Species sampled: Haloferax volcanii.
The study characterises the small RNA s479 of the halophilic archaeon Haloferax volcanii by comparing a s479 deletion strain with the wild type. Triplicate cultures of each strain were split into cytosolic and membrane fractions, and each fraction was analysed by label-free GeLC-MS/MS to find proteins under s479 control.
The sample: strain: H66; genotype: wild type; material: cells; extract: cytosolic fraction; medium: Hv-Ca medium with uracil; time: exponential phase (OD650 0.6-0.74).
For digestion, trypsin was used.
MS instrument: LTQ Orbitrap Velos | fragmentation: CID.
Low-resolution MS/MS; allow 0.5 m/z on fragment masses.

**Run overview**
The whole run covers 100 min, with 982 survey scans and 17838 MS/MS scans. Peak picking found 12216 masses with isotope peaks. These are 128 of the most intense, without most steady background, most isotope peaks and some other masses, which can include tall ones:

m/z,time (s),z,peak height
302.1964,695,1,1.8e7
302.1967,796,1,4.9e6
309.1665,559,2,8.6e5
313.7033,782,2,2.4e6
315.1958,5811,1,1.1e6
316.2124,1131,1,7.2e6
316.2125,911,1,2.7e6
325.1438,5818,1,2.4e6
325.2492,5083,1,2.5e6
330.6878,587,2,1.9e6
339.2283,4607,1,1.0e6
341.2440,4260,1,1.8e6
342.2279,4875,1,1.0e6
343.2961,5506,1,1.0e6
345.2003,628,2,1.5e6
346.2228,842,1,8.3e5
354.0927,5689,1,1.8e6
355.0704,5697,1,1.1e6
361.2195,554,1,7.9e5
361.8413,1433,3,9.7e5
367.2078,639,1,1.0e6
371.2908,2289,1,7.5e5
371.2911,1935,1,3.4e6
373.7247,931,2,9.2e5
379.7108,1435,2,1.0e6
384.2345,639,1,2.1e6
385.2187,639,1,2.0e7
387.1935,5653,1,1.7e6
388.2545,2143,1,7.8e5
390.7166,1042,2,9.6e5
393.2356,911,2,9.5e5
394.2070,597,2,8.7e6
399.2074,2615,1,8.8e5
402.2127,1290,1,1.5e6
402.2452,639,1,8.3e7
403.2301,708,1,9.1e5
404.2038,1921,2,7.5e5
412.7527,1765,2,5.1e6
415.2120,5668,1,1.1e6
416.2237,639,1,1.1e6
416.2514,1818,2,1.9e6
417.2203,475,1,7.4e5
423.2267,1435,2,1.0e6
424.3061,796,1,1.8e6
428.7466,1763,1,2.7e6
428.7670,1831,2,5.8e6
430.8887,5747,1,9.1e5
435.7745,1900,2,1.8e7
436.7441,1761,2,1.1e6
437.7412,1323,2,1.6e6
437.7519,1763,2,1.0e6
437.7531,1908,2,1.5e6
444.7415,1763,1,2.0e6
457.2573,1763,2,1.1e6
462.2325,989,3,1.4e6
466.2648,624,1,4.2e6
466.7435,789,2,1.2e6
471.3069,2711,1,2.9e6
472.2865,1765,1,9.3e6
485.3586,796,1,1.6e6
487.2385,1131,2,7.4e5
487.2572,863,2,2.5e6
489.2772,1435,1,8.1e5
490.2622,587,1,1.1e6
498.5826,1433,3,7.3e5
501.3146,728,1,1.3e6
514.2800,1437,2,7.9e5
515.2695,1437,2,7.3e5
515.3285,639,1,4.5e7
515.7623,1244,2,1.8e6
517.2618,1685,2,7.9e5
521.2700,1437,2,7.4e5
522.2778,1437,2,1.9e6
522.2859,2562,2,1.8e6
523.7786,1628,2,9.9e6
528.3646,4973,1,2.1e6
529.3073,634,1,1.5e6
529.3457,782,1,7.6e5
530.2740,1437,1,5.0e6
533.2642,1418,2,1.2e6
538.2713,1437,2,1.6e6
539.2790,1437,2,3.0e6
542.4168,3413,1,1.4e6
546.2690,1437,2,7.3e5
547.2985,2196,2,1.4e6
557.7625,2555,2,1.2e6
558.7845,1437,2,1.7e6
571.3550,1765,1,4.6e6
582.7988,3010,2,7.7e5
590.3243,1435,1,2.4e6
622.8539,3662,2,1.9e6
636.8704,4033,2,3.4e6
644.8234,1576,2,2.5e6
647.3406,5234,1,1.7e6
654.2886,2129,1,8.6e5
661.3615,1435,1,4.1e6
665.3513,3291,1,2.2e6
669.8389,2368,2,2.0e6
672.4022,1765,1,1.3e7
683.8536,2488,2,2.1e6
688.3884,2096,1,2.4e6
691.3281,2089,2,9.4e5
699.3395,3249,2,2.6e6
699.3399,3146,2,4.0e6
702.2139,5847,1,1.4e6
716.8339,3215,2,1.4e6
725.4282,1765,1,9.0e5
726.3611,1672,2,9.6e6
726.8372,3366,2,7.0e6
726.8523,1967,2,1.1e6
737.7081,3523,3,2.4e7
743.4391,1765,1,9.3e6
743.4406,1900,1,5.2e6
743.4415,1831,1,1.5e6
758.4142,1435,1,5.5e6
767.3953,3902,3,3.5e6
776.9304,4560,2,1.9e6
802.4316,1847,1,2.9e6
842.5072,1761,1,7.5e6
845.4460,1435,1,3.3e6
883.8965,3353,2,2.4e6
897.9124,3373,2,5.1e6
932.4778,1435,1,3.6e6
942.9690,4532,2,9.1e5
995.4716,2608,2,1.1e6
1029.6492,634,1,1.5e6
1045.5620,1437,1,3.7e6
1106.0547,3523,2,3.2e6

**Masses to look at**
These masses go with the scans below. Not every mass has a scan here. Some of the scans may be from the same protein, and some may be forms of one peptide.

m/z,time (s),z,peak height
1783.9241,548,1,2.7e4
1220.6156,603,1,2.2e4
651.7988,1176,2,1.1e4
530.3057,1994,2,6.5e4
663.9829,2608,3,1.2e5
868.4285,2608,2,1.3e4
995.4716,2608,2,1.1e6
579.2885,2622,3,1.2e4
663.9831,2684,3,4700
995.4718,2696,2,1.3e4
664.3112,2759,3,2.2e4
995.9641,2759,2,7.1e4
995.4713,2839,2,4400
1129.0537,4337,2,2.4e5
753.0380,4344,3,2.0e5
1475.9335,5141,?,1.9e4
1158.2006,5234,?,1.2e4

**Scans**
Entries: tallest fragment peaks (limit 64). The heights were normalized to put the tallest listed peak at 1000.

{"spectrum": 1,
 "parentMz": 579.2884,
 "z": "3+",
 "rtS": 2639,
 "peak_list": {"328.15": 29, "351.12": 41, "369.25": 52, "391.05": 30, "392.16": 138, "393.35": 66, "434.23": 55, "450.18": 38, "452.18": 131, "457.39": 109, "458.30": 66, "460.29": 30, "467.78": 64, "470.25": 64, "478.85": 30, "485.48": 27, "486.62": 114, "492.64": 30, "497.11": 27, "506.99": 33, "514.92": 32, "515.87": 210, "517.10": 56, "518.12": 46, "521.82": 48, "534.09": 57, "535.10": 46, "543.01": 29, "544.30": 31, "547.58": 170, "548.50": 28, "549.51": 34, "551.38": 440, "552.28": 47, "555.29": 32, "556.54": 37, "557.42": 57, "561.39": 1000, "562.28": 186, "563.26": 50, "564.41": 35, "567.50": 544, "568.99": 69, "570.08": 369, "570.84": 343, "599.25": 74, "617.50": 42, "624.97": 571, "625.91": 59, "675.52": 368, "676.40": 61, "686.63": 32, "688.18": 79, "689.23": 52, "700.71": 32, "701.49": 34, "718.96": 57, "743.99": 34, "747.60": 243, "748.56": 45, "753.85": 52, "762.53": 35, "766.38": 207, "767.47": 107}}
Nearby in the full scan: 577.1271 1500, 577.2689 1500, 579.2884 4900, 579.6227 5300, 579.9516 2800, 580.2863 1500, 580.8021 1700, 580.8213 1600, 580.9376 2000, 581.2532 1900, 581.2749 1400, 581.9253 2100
Fragment ions:
  515.87 y9(2+)
  551.38 y10(2+)
  624.97 y11(2+)
  675.52 y12(2+)
  747.60 y14(2+)
Candidate: ELGSTFADEPEKISGR, almost certain
Source protein: Small ribosomal subunit protein eS1 (rps3ae, A0A8T5CTT4)

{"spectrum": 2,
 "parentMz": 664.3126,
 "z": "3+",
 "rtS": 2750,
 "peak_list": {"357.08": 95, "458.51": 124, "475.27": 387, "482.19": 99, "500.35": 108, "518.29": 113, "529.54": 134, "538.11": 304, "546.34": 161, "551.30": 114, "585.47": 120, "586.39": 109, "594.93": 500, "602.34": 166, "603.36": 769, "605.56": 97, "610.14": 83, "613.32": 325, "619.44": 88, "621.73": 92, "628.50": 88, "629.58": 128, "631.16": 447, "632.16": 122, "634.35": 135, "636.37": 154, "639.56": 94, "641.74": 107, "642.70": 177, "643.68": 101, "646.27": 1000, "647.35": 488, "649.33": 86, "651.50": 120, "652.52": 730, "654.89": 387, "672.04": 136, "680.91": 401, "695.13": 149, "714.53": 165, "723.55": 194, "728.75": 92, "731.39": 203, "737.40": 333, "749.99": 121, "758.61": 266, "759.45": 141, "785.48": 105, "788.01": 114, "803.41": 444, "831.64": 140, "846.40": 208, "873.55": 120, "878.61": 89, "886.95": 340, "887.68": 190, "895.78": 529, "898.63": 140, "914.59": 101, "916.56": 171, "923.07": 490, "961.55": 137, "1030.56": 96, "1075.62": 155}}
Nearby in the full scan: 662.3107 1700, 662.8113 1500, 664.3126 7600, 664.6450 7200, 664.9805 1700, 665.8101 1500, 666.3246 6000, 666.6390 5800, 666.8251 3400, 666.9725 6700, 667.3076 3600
Fragment ions:
  475.27 y4
  546.34 y5
  603.36 y6
  731.39 y7
  846.40 y8
  961.55 y9
  1075.62 y10
  538.11 y10(2+)
  594.93 y11(2+)
  652.52 y12(2+)
  680.91 y13(2+)
  737.40 y14(2+)
  788.01 y15(2+)
  831.64 y16(2+)
  895.78 y17(2+)
  518.29 b5
  803.41 b8
  916.56 b9
  1030.56 b10
  695.13 b13(2+)
  723.55 b14(2+)
  873.55 b17(2+)
  923.07 b18(2+)
  613.32 b6-18
  749.99 b15-18(2+)
Candidate: TVESTLGDLNDDQGANN[Deamidated]VK, about even; TVESTLGDLNDDQGAN[Deamidated]NVK, about even
The fragments leave the site open.
Source protein: Small ribosomal subunit protein eS1 (rps3ae, A0A8T5CTT4)

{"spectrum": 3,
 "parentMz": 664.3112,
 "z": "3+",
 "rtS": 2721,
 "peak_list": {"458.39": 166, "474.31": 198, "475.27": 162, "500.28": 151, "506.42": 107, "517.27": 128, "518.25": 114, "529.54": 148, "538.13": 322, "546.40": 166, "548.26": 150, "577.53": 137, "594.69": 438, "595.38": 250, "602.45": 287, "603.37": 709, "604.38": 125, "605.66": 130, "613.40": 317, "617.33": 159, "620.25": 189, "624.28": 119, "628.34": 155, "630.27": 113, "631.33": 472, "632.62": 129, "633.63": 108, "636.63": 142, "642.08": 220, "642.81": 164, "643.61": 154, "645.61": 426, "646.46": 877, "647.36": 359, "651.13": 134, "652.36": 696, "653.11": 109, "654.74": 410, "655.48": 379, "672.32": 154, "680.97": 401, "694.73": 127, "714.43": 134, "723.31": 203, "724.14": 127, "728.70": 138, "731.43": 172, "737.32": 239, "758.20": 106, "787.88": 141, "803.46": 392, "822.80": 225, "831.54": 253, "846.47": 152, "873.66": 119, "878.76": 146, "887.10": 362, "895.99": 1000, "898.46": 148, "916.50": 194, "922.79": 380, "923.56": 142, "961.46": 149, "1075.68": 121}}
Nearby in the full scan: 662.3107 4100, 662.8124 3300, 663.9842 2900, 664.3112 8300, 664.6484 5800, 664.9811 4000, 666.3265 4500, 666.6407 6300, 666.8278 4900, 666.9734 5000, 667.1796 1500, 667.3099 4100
Fragment ions:
  546.40 y5
  603.37 y6
  731.43 y7
  846.47 y8
  961.46 y9
  538.13 y10(2+)
  594.69 y11(2+)
  652.36 y12(2+)
  680.97 y13(2+)
  737.32 y14(2+)
  787.88 y15(2+)
  831.54 y16(2+)
  895.99 y17(2+)
  631.33 b6
  803.46 b8
  916.50 b9
  723.31 b14(2+)
  873.66 b17(2+)
  922.79 b18(2+)
  500.28 b5-18
  613.40 b6-18
  714.43 y7-17 or b14-18(2+)
  604.38 y6+i
Candidate: TVESTLGDLNDDQGAN[Deamidated]NVK, about even; TVESTLGDLNDDQGANN[Deamidated]VK, about even
The fragments leave the site open.
Source protein: Small ribosomal subunit protein eS1 (rps3ae, A0A8T5CTT4)

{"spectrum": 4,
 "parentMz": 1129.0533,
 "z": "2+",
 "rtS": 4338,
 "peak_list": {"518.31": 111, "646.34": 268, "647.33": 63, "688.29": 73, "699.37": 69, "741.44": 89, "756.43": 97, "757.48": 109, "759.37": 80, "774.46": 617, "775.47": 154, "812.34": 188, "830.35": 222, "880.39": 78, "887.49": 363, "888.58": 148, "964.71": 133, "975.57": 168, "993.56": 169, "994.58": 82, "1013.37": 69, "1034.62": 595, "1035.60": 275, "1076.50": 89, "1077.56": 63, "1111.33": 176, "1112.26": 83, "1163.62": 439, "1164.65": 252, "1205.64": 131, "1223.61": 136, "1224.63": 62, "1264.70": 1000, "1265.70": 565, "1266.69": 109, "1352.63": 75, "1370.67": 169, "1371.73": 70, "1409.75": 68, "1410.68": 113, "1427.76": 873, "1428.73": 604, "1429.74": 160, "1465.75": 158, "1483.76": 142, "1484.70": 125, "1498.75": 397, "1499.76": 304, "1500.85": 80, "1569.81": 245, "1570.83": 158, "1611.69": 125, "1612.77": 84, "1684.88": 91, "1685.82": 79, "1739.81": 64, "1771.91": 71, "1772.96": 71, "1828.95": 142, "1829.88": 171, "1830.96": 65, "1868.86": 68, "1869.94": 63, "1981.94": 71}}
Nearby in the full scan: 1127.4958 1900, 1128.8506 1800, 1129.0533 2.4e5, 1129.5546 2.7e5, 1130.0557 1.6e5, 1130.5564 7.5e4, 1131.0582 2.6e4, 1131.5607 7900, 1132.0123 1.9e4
Fragment ions:
  518.31 y4
  646.34 y5
  774.46 y6
  887.49 y7
  1034.62 y8
  1163.62 y9
  1264.70 y10
  1427.76 y11
  1498.75 y12
  1569.81 y13
  1684.88 y14
  1771.91 y15
  1828.95 y16
  964.71 y17(2+)
  688.29 b7
  759.37 b8
  830.35 b9
  993.56 b10
  1223.61 b12
  1370.67 b13
  1483.76 b14
  1611.69 b15
  1739.81 b16
  1868.86 b17
  1981.94 b18
  756.43 y6-18
  757.48 y6-17
  1409.75 y11-18
  1410.68 y11-17
  741.44 b8-18
  812.34 b9-18
  975.57 b10-18
  1076.50 b11-18
  1205.64 b12-18
  1352.63 b13-18
  1465.75 b14-18
  647.33 y5+i
  775.47 y6+i
  888.58 y7+i
  994.58 b10+i
  1035.60 y8+i
  1077.56 b11-18+i
  1164.65 y9+i
  1224.63 b12+i
  1265.70 y10+i
  1371.73 b13+i
  1428.73 y11+i
  1484.70 b14+i
  1499.76 y12+i
  1570.83 y13+i
  1612.77 b15+i
  1685.82 y14+i
  1772.96 y15+i
  1829.88 y16+i
  1869.94 b17+i
Candidate: ITDVGSDAAYTEFIQQELTR, almost certain
Source protein: Small ribosomal subunit protein eS1 (rps3ae, A0A8T5CTT4)

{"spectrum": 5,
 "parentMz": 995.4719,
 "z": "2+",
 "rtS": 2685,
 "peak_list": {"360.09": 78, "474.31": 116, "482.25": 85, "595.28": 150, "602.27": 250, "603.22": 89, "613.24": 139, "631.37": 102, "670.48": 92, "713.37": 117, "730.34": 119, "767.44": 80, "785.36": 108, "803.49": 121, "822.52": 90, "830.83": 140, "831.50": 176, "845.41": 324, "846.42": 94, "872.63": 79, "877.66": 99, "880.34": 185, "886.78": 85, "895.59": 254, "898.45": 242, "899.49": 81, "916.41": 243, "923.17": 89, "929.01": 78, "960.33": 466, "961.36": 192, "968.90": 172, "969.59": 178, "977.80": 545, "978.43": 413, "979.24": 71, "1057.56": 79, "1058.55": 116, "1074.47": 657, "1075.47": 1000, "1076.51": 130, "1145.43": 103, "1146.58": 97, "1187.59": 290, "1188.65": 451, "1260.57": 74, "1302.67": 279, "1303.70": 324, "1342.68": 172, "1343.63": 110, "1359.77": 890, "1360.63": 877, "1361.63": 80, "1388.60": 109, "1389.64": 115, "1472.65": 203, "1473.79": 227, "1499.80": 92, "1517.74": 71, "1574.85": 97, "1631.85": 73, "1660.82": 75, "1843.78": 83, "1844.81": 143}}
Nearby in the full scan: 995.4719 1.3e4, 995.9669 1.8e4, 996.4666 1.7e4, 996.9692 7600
Fragment ions:
  360.09 y3
  474.31 y4
  602.27 y6
  730.34 y7
  845.41 y8
  960.33 y9
  1074.47 y10
  1187.59 y11
  1302.67 y12
  1359.77 y13
  1472.65 y14
  1660.82 y16
  830.83 y16(2+)
  895.59 y17(2+)
  631.37 b6
  803.49 b8
  916.41 b9
  1145.43 b11
  1260.57 b12
  1388.60 b13
  1843.78 b18
  713.37 y7-17
  1057.56 y10-17
  1342.68 y13-17
  613.24 b6-18
  670.48 b7-18
  785.36 b8-18
  898.45 b9-18
  603.22 y6+i
  846.42 y8+i
  899.49 b9-18+i
  961.36 y9+i
  1343.63 y13-17+i
  1360.63 y13+i
  1389.64 b13+i
  1473.79 y14+i
Candidate: TVESTLGDLNDDQGANNVK, almost certain
Source protein: Small ribosomal subunit protein eS1 (rps3ae, A0A8T5CTT4)

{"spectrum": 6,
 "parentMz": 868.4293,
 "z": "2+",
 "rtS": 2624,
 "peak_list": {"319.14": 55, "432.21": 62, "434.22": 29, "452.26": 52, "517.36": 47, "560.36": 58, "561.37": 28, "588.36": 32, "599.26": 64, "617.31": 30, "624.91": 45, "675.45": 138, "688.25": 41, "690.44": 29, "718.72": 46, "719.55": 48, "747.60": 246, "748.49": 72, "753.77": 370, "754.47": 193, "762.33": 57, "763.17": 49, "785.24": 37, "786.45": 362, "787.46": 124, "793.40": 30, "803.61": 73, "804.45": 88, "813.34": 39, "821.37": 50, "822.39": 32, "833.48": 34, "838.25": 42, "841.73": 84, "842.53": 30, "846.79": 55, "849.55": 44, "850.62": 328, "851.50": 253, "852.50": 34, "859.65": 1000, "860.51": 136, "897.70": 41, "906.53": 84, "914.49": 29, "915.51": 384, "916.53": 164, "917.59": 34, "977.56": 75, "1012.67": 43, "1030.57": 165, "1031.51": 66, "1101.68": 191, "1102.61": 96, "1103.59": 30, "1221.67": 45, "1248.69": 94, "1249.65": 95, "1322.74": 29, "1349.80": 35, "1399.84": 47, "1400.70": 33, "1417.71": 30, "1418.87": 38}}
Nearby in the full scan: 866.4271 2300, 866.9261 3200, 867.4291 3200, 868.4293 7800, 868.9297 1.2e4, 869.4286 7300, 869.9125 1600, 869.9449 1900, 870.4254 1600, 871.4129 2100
Same neutral mass as scan 1, at another charge and at about the same time. Recurring here: scan 1's y11(2+), y12(2+) and y14(2+).
Fragment ions:
  319.14 y3
  432.21 y4
  560.36 y5
  786.45 y7
  915.51 y8
  1030.57 y9
  1101.68 y10
  1248.69 y11
  624.91 y11(2+)
  1349.80 y12
  675.45 y12(2+)
  747.60 y14(2+)
  821.37 b8
  1417.71 b13
  617.31 b6-18
  1399.84 b13-18
  793.40 a8
  859.65 prec-18(2+)
  561.37 y5+i
  787.46 y7+i
  822.39 b8+i
  916.53 y8+i
  1031.51 y9+i
  1102.61 y10+i
Candidate: ELGSTFADEPEKISGR, almost certain
Source protein: Small ribosomal subunit protein eS1 (rps3ae, A0A8T5CTT4)

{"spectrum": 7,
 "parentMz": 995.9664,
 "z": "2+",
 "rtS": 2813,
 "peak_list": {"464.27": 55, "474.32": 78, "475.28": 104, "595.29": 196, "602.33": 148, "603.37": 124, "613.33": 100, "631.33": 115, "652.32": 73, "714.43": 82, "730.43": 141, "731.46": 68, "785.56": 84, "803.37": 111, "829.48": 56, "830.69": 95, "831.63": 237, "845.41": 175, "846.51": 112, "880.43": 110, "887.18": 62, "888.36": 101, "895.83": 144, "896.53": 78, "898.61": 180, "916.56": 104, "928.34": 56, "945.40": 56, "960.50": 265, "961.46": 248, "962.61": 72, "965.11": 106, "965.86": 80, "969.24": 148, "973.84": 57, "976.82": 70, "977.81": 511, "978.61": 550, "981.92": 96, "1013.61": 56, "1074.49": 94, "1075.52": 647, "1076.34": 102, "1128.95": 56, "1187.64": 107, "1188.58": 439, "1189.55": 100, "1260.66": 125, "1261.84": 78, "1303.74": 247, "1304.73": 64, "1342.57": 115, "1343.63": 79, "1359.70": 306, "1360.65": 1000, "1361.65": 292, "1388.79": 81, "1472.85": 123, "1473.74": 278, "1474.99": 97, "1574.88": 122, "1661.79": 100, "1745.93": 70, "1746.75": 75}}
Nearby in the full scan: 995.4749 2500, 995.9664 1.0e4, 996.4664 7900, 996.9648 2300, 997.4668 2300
Against scan 5, this peptide measures about 0.99 Da heavier. Shared peaks include scan 5's b6, b8, b9, b12 and b13.
Fragment ions:
  475.28 y4
  731.46 y7
  961.46 y9
  1075.52 y10
  1188.58 y11
  1303.74 y12
  652.32 y12(2+)
  1360.65 y13
  1473.74 y14
  1574.88 y15
  1661.79 y16
  831.63 y16(2+)
  945.40 y18(2+)
  631.33 b6
  803.37 b8
  916.56 b9
  1260.66 b12
  1388.79 b13
  1745.93 b17
  714.43 y7-17
  829.48 y8-17
  1342.57 y13-18
  887.18 y17-18(2+)
  613.33 b6-18
  785.56 b8-18
  898.61 b9-18
  1013.61 b10-17
  962.61 y9+i
  1076.34 y10+i
  1189.55 y11+i
  1261.84 b12+i
  1304.73 y12+i
  1361.65 y13+i
  1746.75 b17+i
Candidate: TVESTLGDLNDDQGANN[Deamidated]VK, about even; TVESTLGDLNDDQGAN[Deamidated]NVK, less likely; TVESTLGDLN[Deamidated]DDQGANNVK, less likely
The fragments leave the site open.
Source protein: Small ribosomal subunit protein eS1 (rps3ae, A0A8T5CTT4)

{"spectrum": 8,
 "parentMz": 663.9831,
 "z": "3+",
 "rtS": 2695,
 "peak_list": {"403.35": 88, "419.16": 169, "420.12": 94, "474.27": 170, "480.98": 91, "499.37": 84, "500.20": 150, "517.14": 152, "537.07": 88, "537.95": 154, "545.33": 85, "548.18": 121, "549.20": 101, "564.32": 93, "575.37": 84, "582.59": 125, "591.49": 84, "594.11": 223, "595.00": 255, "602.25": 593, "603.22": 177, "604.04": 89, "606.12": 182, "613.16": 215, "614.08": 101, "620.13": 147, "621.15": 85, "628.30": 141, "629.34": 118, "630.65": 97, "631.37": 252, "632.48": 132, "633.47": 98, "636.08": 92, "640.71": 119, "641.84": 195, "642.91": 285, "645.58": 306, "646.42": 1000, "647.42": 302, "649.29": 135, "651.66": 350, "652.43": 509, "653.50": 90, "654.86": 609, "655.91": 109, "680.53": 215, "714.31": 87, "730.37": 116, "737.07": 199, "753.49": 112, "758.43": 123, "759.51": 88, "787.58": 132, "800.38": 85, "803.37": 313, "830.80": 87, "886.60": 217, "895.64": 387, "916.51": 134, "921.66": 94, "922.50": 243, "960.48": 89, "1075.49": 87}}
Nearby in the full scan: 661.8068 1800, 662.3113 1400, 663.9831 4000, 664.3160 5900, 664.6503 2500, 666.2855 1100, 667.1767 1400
The same neutral mass as scan 5, in a different charge state and at about the same time. Shared peaks include scan 5's b8, b9, y4, y6, y7, y9, y16(2+) and y17(2+).
Fragment ions:
  474.27 y4
  545.33 y5
  602.25 y6
  730.37 y7
  960.48 y9
  480.98 y9(2+)
  537.95 y10(2+)
  651.66 y12(2+)
  680.53 y13(2+)
  737.07 y14(2+)
  787.58 y15(2+)
  830.80 y16(2+)
  895.64 y17(2+)
  631.37 b6
  803.37 b8
  916.51 b9
  922.50 b18(2+)
  500.20 b5-18
  603.22 y6+i
  632.48 b6+i
Candidate: TVESTLGDLNDDQGANNVK, almost certain
Source protein: Small ribosomal subunit protein eS1 (rps3ae, A0A8T5CTT4)

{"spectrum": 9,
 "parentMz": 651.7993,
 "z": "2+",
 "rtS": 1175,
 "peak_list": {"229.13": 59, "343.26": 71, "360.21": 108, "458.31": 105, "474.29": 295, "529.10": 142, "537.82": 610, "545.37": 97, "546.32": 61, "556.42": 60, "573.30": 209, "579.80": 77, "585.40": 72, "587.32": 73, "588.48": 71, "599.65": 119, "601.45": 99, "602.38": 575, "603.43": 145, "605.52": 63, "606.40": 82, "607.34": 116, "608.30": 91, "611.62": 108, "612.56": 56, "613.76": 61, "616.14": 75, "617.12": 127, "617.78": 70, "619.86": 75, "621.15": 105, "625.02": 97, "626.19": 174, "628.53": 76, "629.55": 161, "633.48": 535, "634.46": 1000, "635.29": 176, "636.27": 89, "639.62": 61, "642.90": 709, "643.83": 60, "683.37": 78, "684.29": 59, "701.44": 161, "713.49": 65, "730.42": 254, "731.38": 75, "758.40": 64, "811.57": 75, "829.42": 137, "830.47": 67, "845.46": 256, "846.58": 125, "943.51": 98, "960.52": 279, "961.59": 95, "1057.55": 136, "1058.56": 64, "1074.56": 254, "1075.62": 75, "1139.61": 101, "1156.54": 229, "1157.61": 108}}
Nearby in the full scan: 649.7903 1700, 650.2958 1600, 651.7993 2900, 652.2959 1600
Relative to scan 8, the neutral mass is about 687.34 Da lighter. Recurring here: scan 8's y4, y5, y6, y7, y9 and y10(2+). Shifted by that mass: that scan's b9 to 229.13 (b2 here).
Fragment ions:
  360.21 y3
  474.29 y4
  545.37 y5
  602.38 y6
  730.42 y7
  845.46 y8
  960.52 y9
  1074.56 y10
  537.82 y10(2+)
  229.13 b2
  458.31 b4
  573.30 b5
  701.44 b6
  758.40 b7
  829.42 b8
  1156.54 b11
  713.49 y7-17
  683.37 b6-18
  1139.61 b11-17
  943.51 b9 or y9-17
  1057.55 b10 or y10-17
  642.90 prec-18(2+)
  603.43 y6+i
  731.38 y7+i
  830.47 b8+i
  846.58 y8+i
  961.59 y9+i
  1075.62 y10+i
  1157.61 b11+i
Candidate: DLNDDQGANNVK, almost certain
Source protein: Small ribosomal subunit protein eS1 (rps3ae, A0A8T5CTT4)

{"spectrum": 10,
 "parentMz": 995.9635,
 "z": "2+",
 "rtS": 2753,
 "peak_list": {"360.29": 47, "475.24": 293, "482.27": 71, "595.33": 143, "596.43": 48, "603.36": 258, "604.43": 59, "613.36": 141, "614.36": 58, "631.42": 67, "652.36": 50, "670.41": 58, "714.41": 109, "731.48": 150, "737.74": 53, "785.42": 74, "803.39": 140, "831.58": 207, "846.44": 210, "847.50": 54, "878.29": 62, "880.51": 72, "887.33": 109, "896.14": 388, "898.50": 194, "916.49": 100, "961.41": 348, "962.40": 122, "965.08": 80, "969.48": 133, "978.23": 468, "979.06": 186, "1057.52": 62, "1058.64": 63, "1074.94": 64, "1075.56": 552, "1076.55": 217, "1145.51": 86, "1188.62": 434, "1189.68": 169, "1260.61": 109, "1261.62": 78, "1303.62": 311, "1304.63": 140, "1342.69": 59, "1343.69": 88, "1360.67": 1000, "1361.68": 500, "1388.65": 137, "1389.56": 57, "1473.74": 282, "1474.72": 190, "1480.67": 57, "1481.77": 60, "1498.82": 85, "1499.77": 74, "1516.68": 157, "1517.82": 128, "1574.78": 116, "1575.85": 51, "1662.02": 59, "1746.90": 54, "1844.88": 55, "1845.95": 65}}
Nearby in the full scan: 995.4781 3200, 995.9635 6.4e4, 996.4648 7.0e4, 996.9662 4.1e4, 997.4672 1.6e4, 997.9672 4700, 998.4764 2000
Against scan 5, the neutral mass is about 0.98 Da heavier. Recurring here: scan 5's b6, b8, b9, b11, b12, b13 and y3.
Fragment ions:
  360.29 y3
  475.24 y4
  603.36 y6
  731.48 y7
  846.44 y8
  961.41 y9
  1075.56 y10
  1188.62 y11
  1303.62 y12
  652.36 y12(2+)
  1360.67 y13
  1473.74 y14
  1574.78 y15
  831.58 y16(2+)
  896.14 y17(2+)
  631.42 b6
  803.39 b8
  916.49 b9
  1145.51 b11
  1260.61 b12
  1388.65 b13
  1516.68 b15
  1844.88 b18
  714.41 y7-17
  1057.52 y10-18
  1342.69 y13-18
  1343.69 y13-17
  613.36 b6-18
  670.41 b7-18
  785.42 b8-18
  898.50 b9-18
  1498.82 b15-18
  604.43 y6+i
  847.50 y8+i
  962.40 y9+i
  1076.55 y10+i
  1189.68 y11+i
  1261.62 b12+i
  1304.63 y12+i
  1361.68 y13+i
  1389.56 b13+i
  1474.72 y14+i
  1517.82 b15+i
  1575.85 y15+i
  1845.95 b18+i
Candidate: TVESTLGDLNDDQGAN[Deamidated]NVK, more likely than not; TVESTLGDLNDDQGANN[Deamidated]VK, less likely
The fragments leave the site open.
Source protein: Small ribosomal subunit protein eS1 (rps3ae, A0A8T5CTT4)

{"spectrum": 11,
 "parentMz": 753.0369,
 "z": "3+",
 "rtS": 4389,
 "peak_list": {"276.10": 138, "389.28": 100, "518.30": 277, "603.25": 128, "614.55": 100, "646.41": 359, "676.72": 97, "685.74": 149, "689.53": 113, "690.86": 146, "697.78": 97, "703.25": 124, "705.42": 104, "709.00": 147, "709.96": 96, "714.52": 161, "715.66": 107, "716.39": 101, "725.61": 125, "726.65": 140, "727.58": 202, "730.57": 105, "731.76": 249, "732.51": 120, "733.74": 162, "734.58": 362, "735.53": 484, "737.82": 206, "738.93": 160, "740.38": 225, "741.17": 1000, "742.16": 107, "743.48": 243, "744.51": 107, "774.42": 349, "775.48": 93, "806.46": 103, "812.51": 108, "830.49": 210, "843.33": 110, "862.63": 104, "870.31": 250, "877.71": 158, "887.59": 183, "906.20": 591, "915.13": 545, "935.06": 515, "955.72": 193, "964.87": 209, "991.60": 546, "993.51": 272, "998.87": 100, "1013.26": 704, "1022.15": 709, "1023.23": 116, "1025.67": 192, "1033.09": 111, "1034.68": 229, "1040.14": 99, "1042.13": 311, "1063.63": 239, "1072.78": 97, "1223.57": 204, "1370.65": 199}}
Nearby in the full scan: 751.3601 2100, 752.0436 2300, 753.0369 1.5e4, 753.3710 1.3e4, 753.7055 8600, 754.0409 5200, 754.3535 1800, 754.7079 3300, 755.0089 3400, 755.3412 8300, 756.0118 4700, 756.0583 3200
Same neutral mass as scan 4, at another charge. Shared peaks include scan 4's b12, b13, y4, y5, y6, y7, y8 and y17(2+).
Fragment ions:
  276.10 y2
  389.28 y3
  518.30 y4
  646.41 y5
  774.42 y6
  887.59 y7
  1034.68 y8
  714.52 y11(2+)
  915.13 y16(2+)
  964.87 y17(2+)
  1022.15 y18(2+)
  1072.78 y19(2+)
  830.49 b9
  993.51 b10
  1223.57 b12
  1370.65 b13
  806.46 b15(2+)
  935.06 b17(2+)
  991.60 b18(2+)
  1042.13 b19(2+)
  705.42 y11-18(2+)
  906.20 y16-18(2+)
  955.72 y17-18(2+)
  1013.26 y18-18(2+)
  812.51 b9-18
  1033.09 b19-18(2+)
  775.48 y6+i
Candidate: ITDVGSDAAYTEFIQQELTR, almost certain
Source protein: Small ribosomal subunit protein eS1 (rps3ae, A0A8T5CTT4)

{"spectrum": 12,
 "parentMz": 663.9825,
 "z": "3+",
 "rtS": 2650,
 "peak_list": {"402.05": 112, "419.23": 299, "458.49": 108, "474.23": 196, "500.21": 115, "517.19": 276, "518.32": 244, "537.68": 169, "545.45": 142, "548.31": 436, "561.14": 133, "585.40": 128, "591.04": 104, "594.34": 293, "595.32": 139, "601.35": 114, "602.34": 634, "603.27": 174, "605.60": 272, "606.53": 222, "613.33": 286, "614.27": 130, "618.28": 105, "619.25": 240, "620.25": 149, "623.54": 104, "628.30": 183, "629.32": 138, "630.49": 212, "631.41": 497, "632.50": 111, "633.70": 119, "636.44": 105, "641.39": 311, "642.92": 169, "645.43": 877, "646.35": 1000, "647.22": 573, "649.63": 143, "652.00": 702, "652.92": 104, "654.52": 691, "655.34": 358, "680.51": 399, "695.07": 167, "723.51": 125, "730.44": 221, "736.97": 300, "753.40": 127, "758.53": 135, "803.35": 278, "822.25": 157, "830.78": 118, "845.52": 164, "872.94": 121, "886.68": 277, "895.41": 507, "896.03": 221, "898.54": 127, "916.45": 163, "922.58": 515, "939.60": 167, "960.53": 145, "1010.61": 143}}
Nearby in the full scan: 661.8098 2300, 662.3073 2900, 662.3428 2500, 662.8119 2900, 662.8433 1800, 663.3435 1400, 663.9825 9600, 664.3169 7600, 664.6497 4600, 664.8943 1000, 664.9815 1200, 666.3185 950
Same precursor as scan 8. Recurring here: scan 8's y5, y6, y7, y9, y12(2+), y13(2+), y14(2+) and y17(2+).
Fragment ions:
  474.23 y4
  545.45 y5
  602.34 y6
  730.44 y7
  845.52 y8
  960.53 y9
  594.34 y11(2+)
  652.00 y12(2+)
  680.51 y13(2+)
  736.97 y14(2+)
  895.41 y17(2+)
  631.41 b6
  803.35 b8
  916.45 b9
  695.07 b13(2+)
  723.51 b14(2+)
  872.94 b17(2+)
  922.58 b18(2+)
  613.33 b6-18
  898.54 b9-18
  603.27 y6+i
  614.27 b6-18+i
  632.50 b6+i
Candidate: TVESTLGDLNDDQGANNVK, almost certain
Source protein: Small ribosomal subunit protein eS1 (rps3ae, A0A8T5CTT4)

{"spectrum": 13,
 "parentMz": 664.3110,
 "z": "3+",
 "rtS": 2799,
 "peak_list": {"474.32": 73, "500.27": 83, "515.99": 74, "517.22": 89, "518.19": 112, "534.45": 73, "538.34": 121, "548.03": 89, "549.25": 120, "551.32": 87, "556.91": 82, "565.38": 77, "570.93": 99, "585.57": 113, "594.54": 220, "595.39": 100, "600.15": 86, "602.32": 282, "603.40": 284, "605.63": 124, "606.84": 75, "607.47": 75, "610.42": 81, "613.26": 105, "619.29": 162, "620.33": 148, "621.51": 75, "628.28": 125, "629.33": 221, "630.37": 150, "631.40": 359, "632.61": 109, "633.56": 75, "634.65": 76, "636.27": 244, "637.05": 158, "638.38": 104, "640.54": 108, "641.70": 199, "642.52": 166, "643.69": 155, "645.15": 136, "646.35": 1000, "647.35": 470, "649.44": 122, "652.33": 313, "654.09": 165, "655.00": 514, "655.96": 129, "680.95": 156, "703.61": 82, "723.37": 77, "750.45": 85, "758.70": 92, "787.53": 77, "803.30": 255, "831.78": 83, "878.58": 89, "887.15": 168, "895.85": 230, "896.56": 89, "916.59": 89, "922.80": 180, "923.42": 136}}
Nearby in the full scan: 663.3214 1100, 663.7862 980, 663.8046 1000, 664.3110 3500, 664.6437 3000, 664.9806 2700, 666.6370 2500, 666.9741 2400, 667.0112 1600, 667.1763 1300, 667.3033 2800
Fragment ions:
  603.40 y6
  538.34 y10(2+)
  652.33 y12(2+)
  680.95 y13(2+)
  518.19 b5
  631.40 b6
  803.30 b8
  916.59 b9
  515.99 b10(2+)
  723.37 b14(2+)
Candidate: TVESTLGDLNDDQGAN[Deamidated]NVK, less likely; TVESTLGDLN[Deamidated]DDQGANNVK, less likely; TVESTLGDLNDDQGANN[Deamidated]VK, less likely; TVESTLGDLNDDQ[Deamidated]GANNVK, less likely
The fragments leave the site open.
Source protein: Small ribosomal subunit protein eS1 (rps3ae, A0A8T5CTT4)

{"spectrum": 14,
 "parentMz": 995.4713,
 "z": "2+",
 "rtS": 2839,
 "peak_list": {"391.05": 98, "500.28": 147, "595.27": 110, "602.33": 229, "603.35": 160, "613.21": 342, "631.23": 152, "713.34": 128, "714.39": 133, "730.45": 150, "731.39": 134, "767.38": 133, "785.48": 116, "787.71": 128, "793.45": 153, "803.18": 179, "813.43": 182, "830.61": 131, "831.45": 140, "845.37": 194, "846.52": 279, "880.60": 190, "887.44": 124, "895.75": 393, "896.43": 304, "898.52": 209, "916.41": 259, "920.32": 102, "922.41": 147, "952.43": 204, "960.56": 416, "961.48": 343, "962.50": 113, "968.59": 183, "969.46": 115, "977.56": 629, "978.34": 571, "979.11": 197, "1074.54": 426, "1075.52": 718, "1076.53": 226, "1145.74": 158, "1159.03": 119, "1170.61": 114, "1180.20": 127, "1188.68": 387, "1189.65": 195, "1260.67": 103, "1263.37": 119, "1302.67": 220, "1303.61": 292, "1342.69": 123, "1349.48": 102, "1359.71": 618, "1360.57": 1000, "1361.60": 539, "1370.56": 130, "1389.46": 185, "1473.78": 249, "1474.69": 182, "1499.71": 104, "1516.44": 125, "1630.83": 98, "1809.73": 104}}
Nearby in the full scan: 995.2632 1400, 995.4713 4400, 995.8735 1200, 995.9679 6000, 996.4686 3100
Same neutral mass as scan 8, at another charge, but 2 min later. The peaks in common include that scan's b9, y6, y7, y9, y15(2+) and y17(2+).
Fragment ions:
  602.33 y6
  730.45 y7
  845.37 y8
  960.56 y9
  1074.54 y10
  1302.67 y12
  1359.71 y13
  787.71 y15(2+)
  895.75 y17(2+)
  916.41 b9
  1260.67 b12
  1630.83 b16
  713.34 y7-17
  1170.61 y11-17
  1342.69 y13-17
  500.28 b5-18
  785.48 b8-18
  898.52 b9-18
  1370.56 b13-18
  1499.71 b15-17
Candidate: TVESTLGDLNDDQGANNVK, almost certain
Source protein: Small ribosomal subunit protein eS1 (rps3ae, A0A8T5CTT4)

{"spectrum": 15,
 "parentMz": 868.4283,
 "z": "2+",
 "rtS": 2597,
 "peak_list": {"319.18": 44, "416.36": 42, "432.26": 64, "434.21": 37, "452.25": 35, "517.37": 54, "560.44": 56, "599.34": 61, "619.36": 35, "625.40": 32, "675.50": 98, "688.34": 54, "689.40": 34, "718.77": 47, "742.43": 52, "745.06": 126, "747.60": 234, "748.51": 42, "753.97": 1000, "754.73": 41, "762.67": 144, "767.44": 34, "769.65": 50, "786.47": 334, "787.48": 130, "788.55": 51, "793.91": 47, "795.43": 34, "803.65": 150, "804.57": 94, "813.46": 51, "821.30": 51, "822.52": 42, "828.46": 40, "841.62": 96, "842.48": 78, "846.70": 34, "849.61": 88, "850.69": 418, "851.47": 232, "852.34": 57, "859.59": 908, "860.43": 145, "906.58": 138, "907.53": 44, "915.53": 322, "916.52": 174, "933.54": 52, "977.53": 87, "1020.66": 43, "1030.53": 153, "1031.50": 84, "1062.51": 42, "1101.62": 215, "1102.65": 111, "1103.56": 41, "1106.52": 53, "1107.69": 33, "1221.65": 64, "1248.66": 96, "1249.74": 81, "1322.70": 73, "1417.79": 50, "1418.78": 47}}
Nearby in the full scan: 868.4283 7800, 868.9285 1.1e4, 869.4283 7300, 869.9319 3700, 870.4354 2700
The same precursor as scan 6 and at about the same time. Shared peaks include that scan's y5, y7, y8, y9, y10, y11, y12(2+) and y14(2+).
Fragment ions:
  319.18 y3
  432.26 y4
  560.44 y5
  786.47 y7
  915.53 y8
  1030.53 y9
  1101.62 y10
  1248.66 y11
  675.50 y12(2+)
  747.60 y14(2+)
  821.30 b8
  1417.79 b13
  688.34 b7-18
  859.59 prec-18(2+)
  787.48 y7+i
  916.52 y8+i
  1031.50 y9+i
  1102.65 y10+i
  1249.74 y11+i
Candidate: ELGSTFADEPEKISGR, almost certain
Source protein: Small ribosomal subunit protein eS1 (rps3ae, A0A8T5CTT4)

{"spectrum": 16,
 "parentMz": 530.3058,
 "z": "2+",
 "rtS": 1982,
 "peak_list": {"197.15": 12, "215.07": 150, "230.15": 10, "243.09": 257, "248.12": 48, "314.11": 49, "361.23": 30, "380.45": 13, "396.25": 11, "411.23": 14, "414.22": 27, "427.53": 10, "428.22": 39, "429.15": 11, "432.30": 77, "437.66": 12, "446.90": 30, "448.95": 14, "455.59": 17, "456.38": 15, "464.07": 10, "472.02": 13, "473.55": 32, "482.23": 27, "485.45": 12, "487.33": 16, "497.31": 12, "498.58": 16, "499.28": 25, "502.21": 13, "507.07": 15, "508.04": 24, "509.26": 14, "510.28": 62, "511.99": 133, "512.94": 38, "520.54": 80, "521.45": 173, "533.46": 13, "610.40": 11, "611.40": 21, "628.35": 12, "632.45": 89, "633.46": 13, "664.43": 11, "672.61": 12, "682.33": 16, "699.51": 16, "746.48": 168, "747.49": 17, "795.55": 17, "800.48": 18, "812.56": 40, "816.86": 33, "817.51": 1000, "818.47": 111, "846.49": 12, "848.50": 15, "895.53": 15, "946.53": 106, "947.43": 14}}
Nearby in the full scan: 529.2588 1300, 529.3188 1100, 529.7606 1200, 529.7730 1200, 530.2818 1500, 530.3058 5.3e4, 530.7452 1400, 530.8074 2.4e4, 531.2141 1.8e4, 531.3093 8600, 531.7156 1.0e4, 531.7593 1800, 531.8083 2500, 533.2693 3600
Fragment ions:
  248.12 y2
  361.23 y3
  432.30 y4
  632.45 y6
  746.48 y7
  817.51 y8
  946.53 y9
  243.09 b2
  314.11 b3
  428.22 b4
  812.56 b8
  414.22 y4-18
  510.28 b5-17
  611.40 b6-17
  215.07 a2
  499.28 a5
  521.45 prec-18(2+)
  429.15 b4+i
  633.46 y6+i
  747.49 y7+i
  818.47 y8+i
  947.43 y9+i
Candidate: IEANVTAITK, almost certain
Source protein: Small ribosomal subunit protein eS1 (rps3ae, A0A8T5CTT4)

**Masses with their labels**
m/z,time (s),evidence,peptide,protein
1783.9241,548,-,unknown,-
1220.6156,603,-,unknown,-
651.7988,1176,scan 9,DLNDDQGANNVK,rps3ae
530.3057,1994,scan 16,IEANVTAITK,rps3ae
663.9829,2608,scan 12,TVESTLGDLNDDQGANNVK,rps3ae
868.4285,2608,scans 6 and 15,ELGSTFADEPEKISGR,rps3ae
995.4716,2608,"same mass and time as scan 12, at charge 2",TVESTLGDLNDDQGANNVK,rps3ae
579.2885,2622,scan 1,ELGSTFADEPEKISGR,rps3ae
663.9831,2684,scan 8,TVESTLGDLNDDQGANNVK,rps3ae
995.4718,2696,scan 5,TVESTLGDLNDDQGANNVK,rps3ae
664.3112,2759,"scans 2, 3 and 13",TVESTLGDLNDDQGAN[Deamidated]NVK (site uncertain),rps3ae
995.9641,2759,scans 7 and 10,TVESTLGDLNDDQGAN[Deamidated]NVK (site uncertain),rps3ae
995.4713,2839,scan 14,TVESTLGDLNDDQGANNVK,rps3ae
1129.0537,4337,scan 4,ITDVGSDAAYTEFIQQELTR,rps3ae
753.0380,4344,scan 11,ITDVGSDAAYTEFIQQELTR,rps3ae
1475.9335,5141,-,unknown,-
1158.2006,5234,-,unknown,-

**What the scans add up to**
- Scans 1, 2, 3, 4, 5, 6, 7, 8, 9, 10, 11, 12, 13, 14, 15 and 16: 5 peptides of Small ribosomal subunit protein eS1 (rps3ae, A0A8T5CTT4). These scans cover residues 28-62, 67-86 and 100-109 of its 220 residues.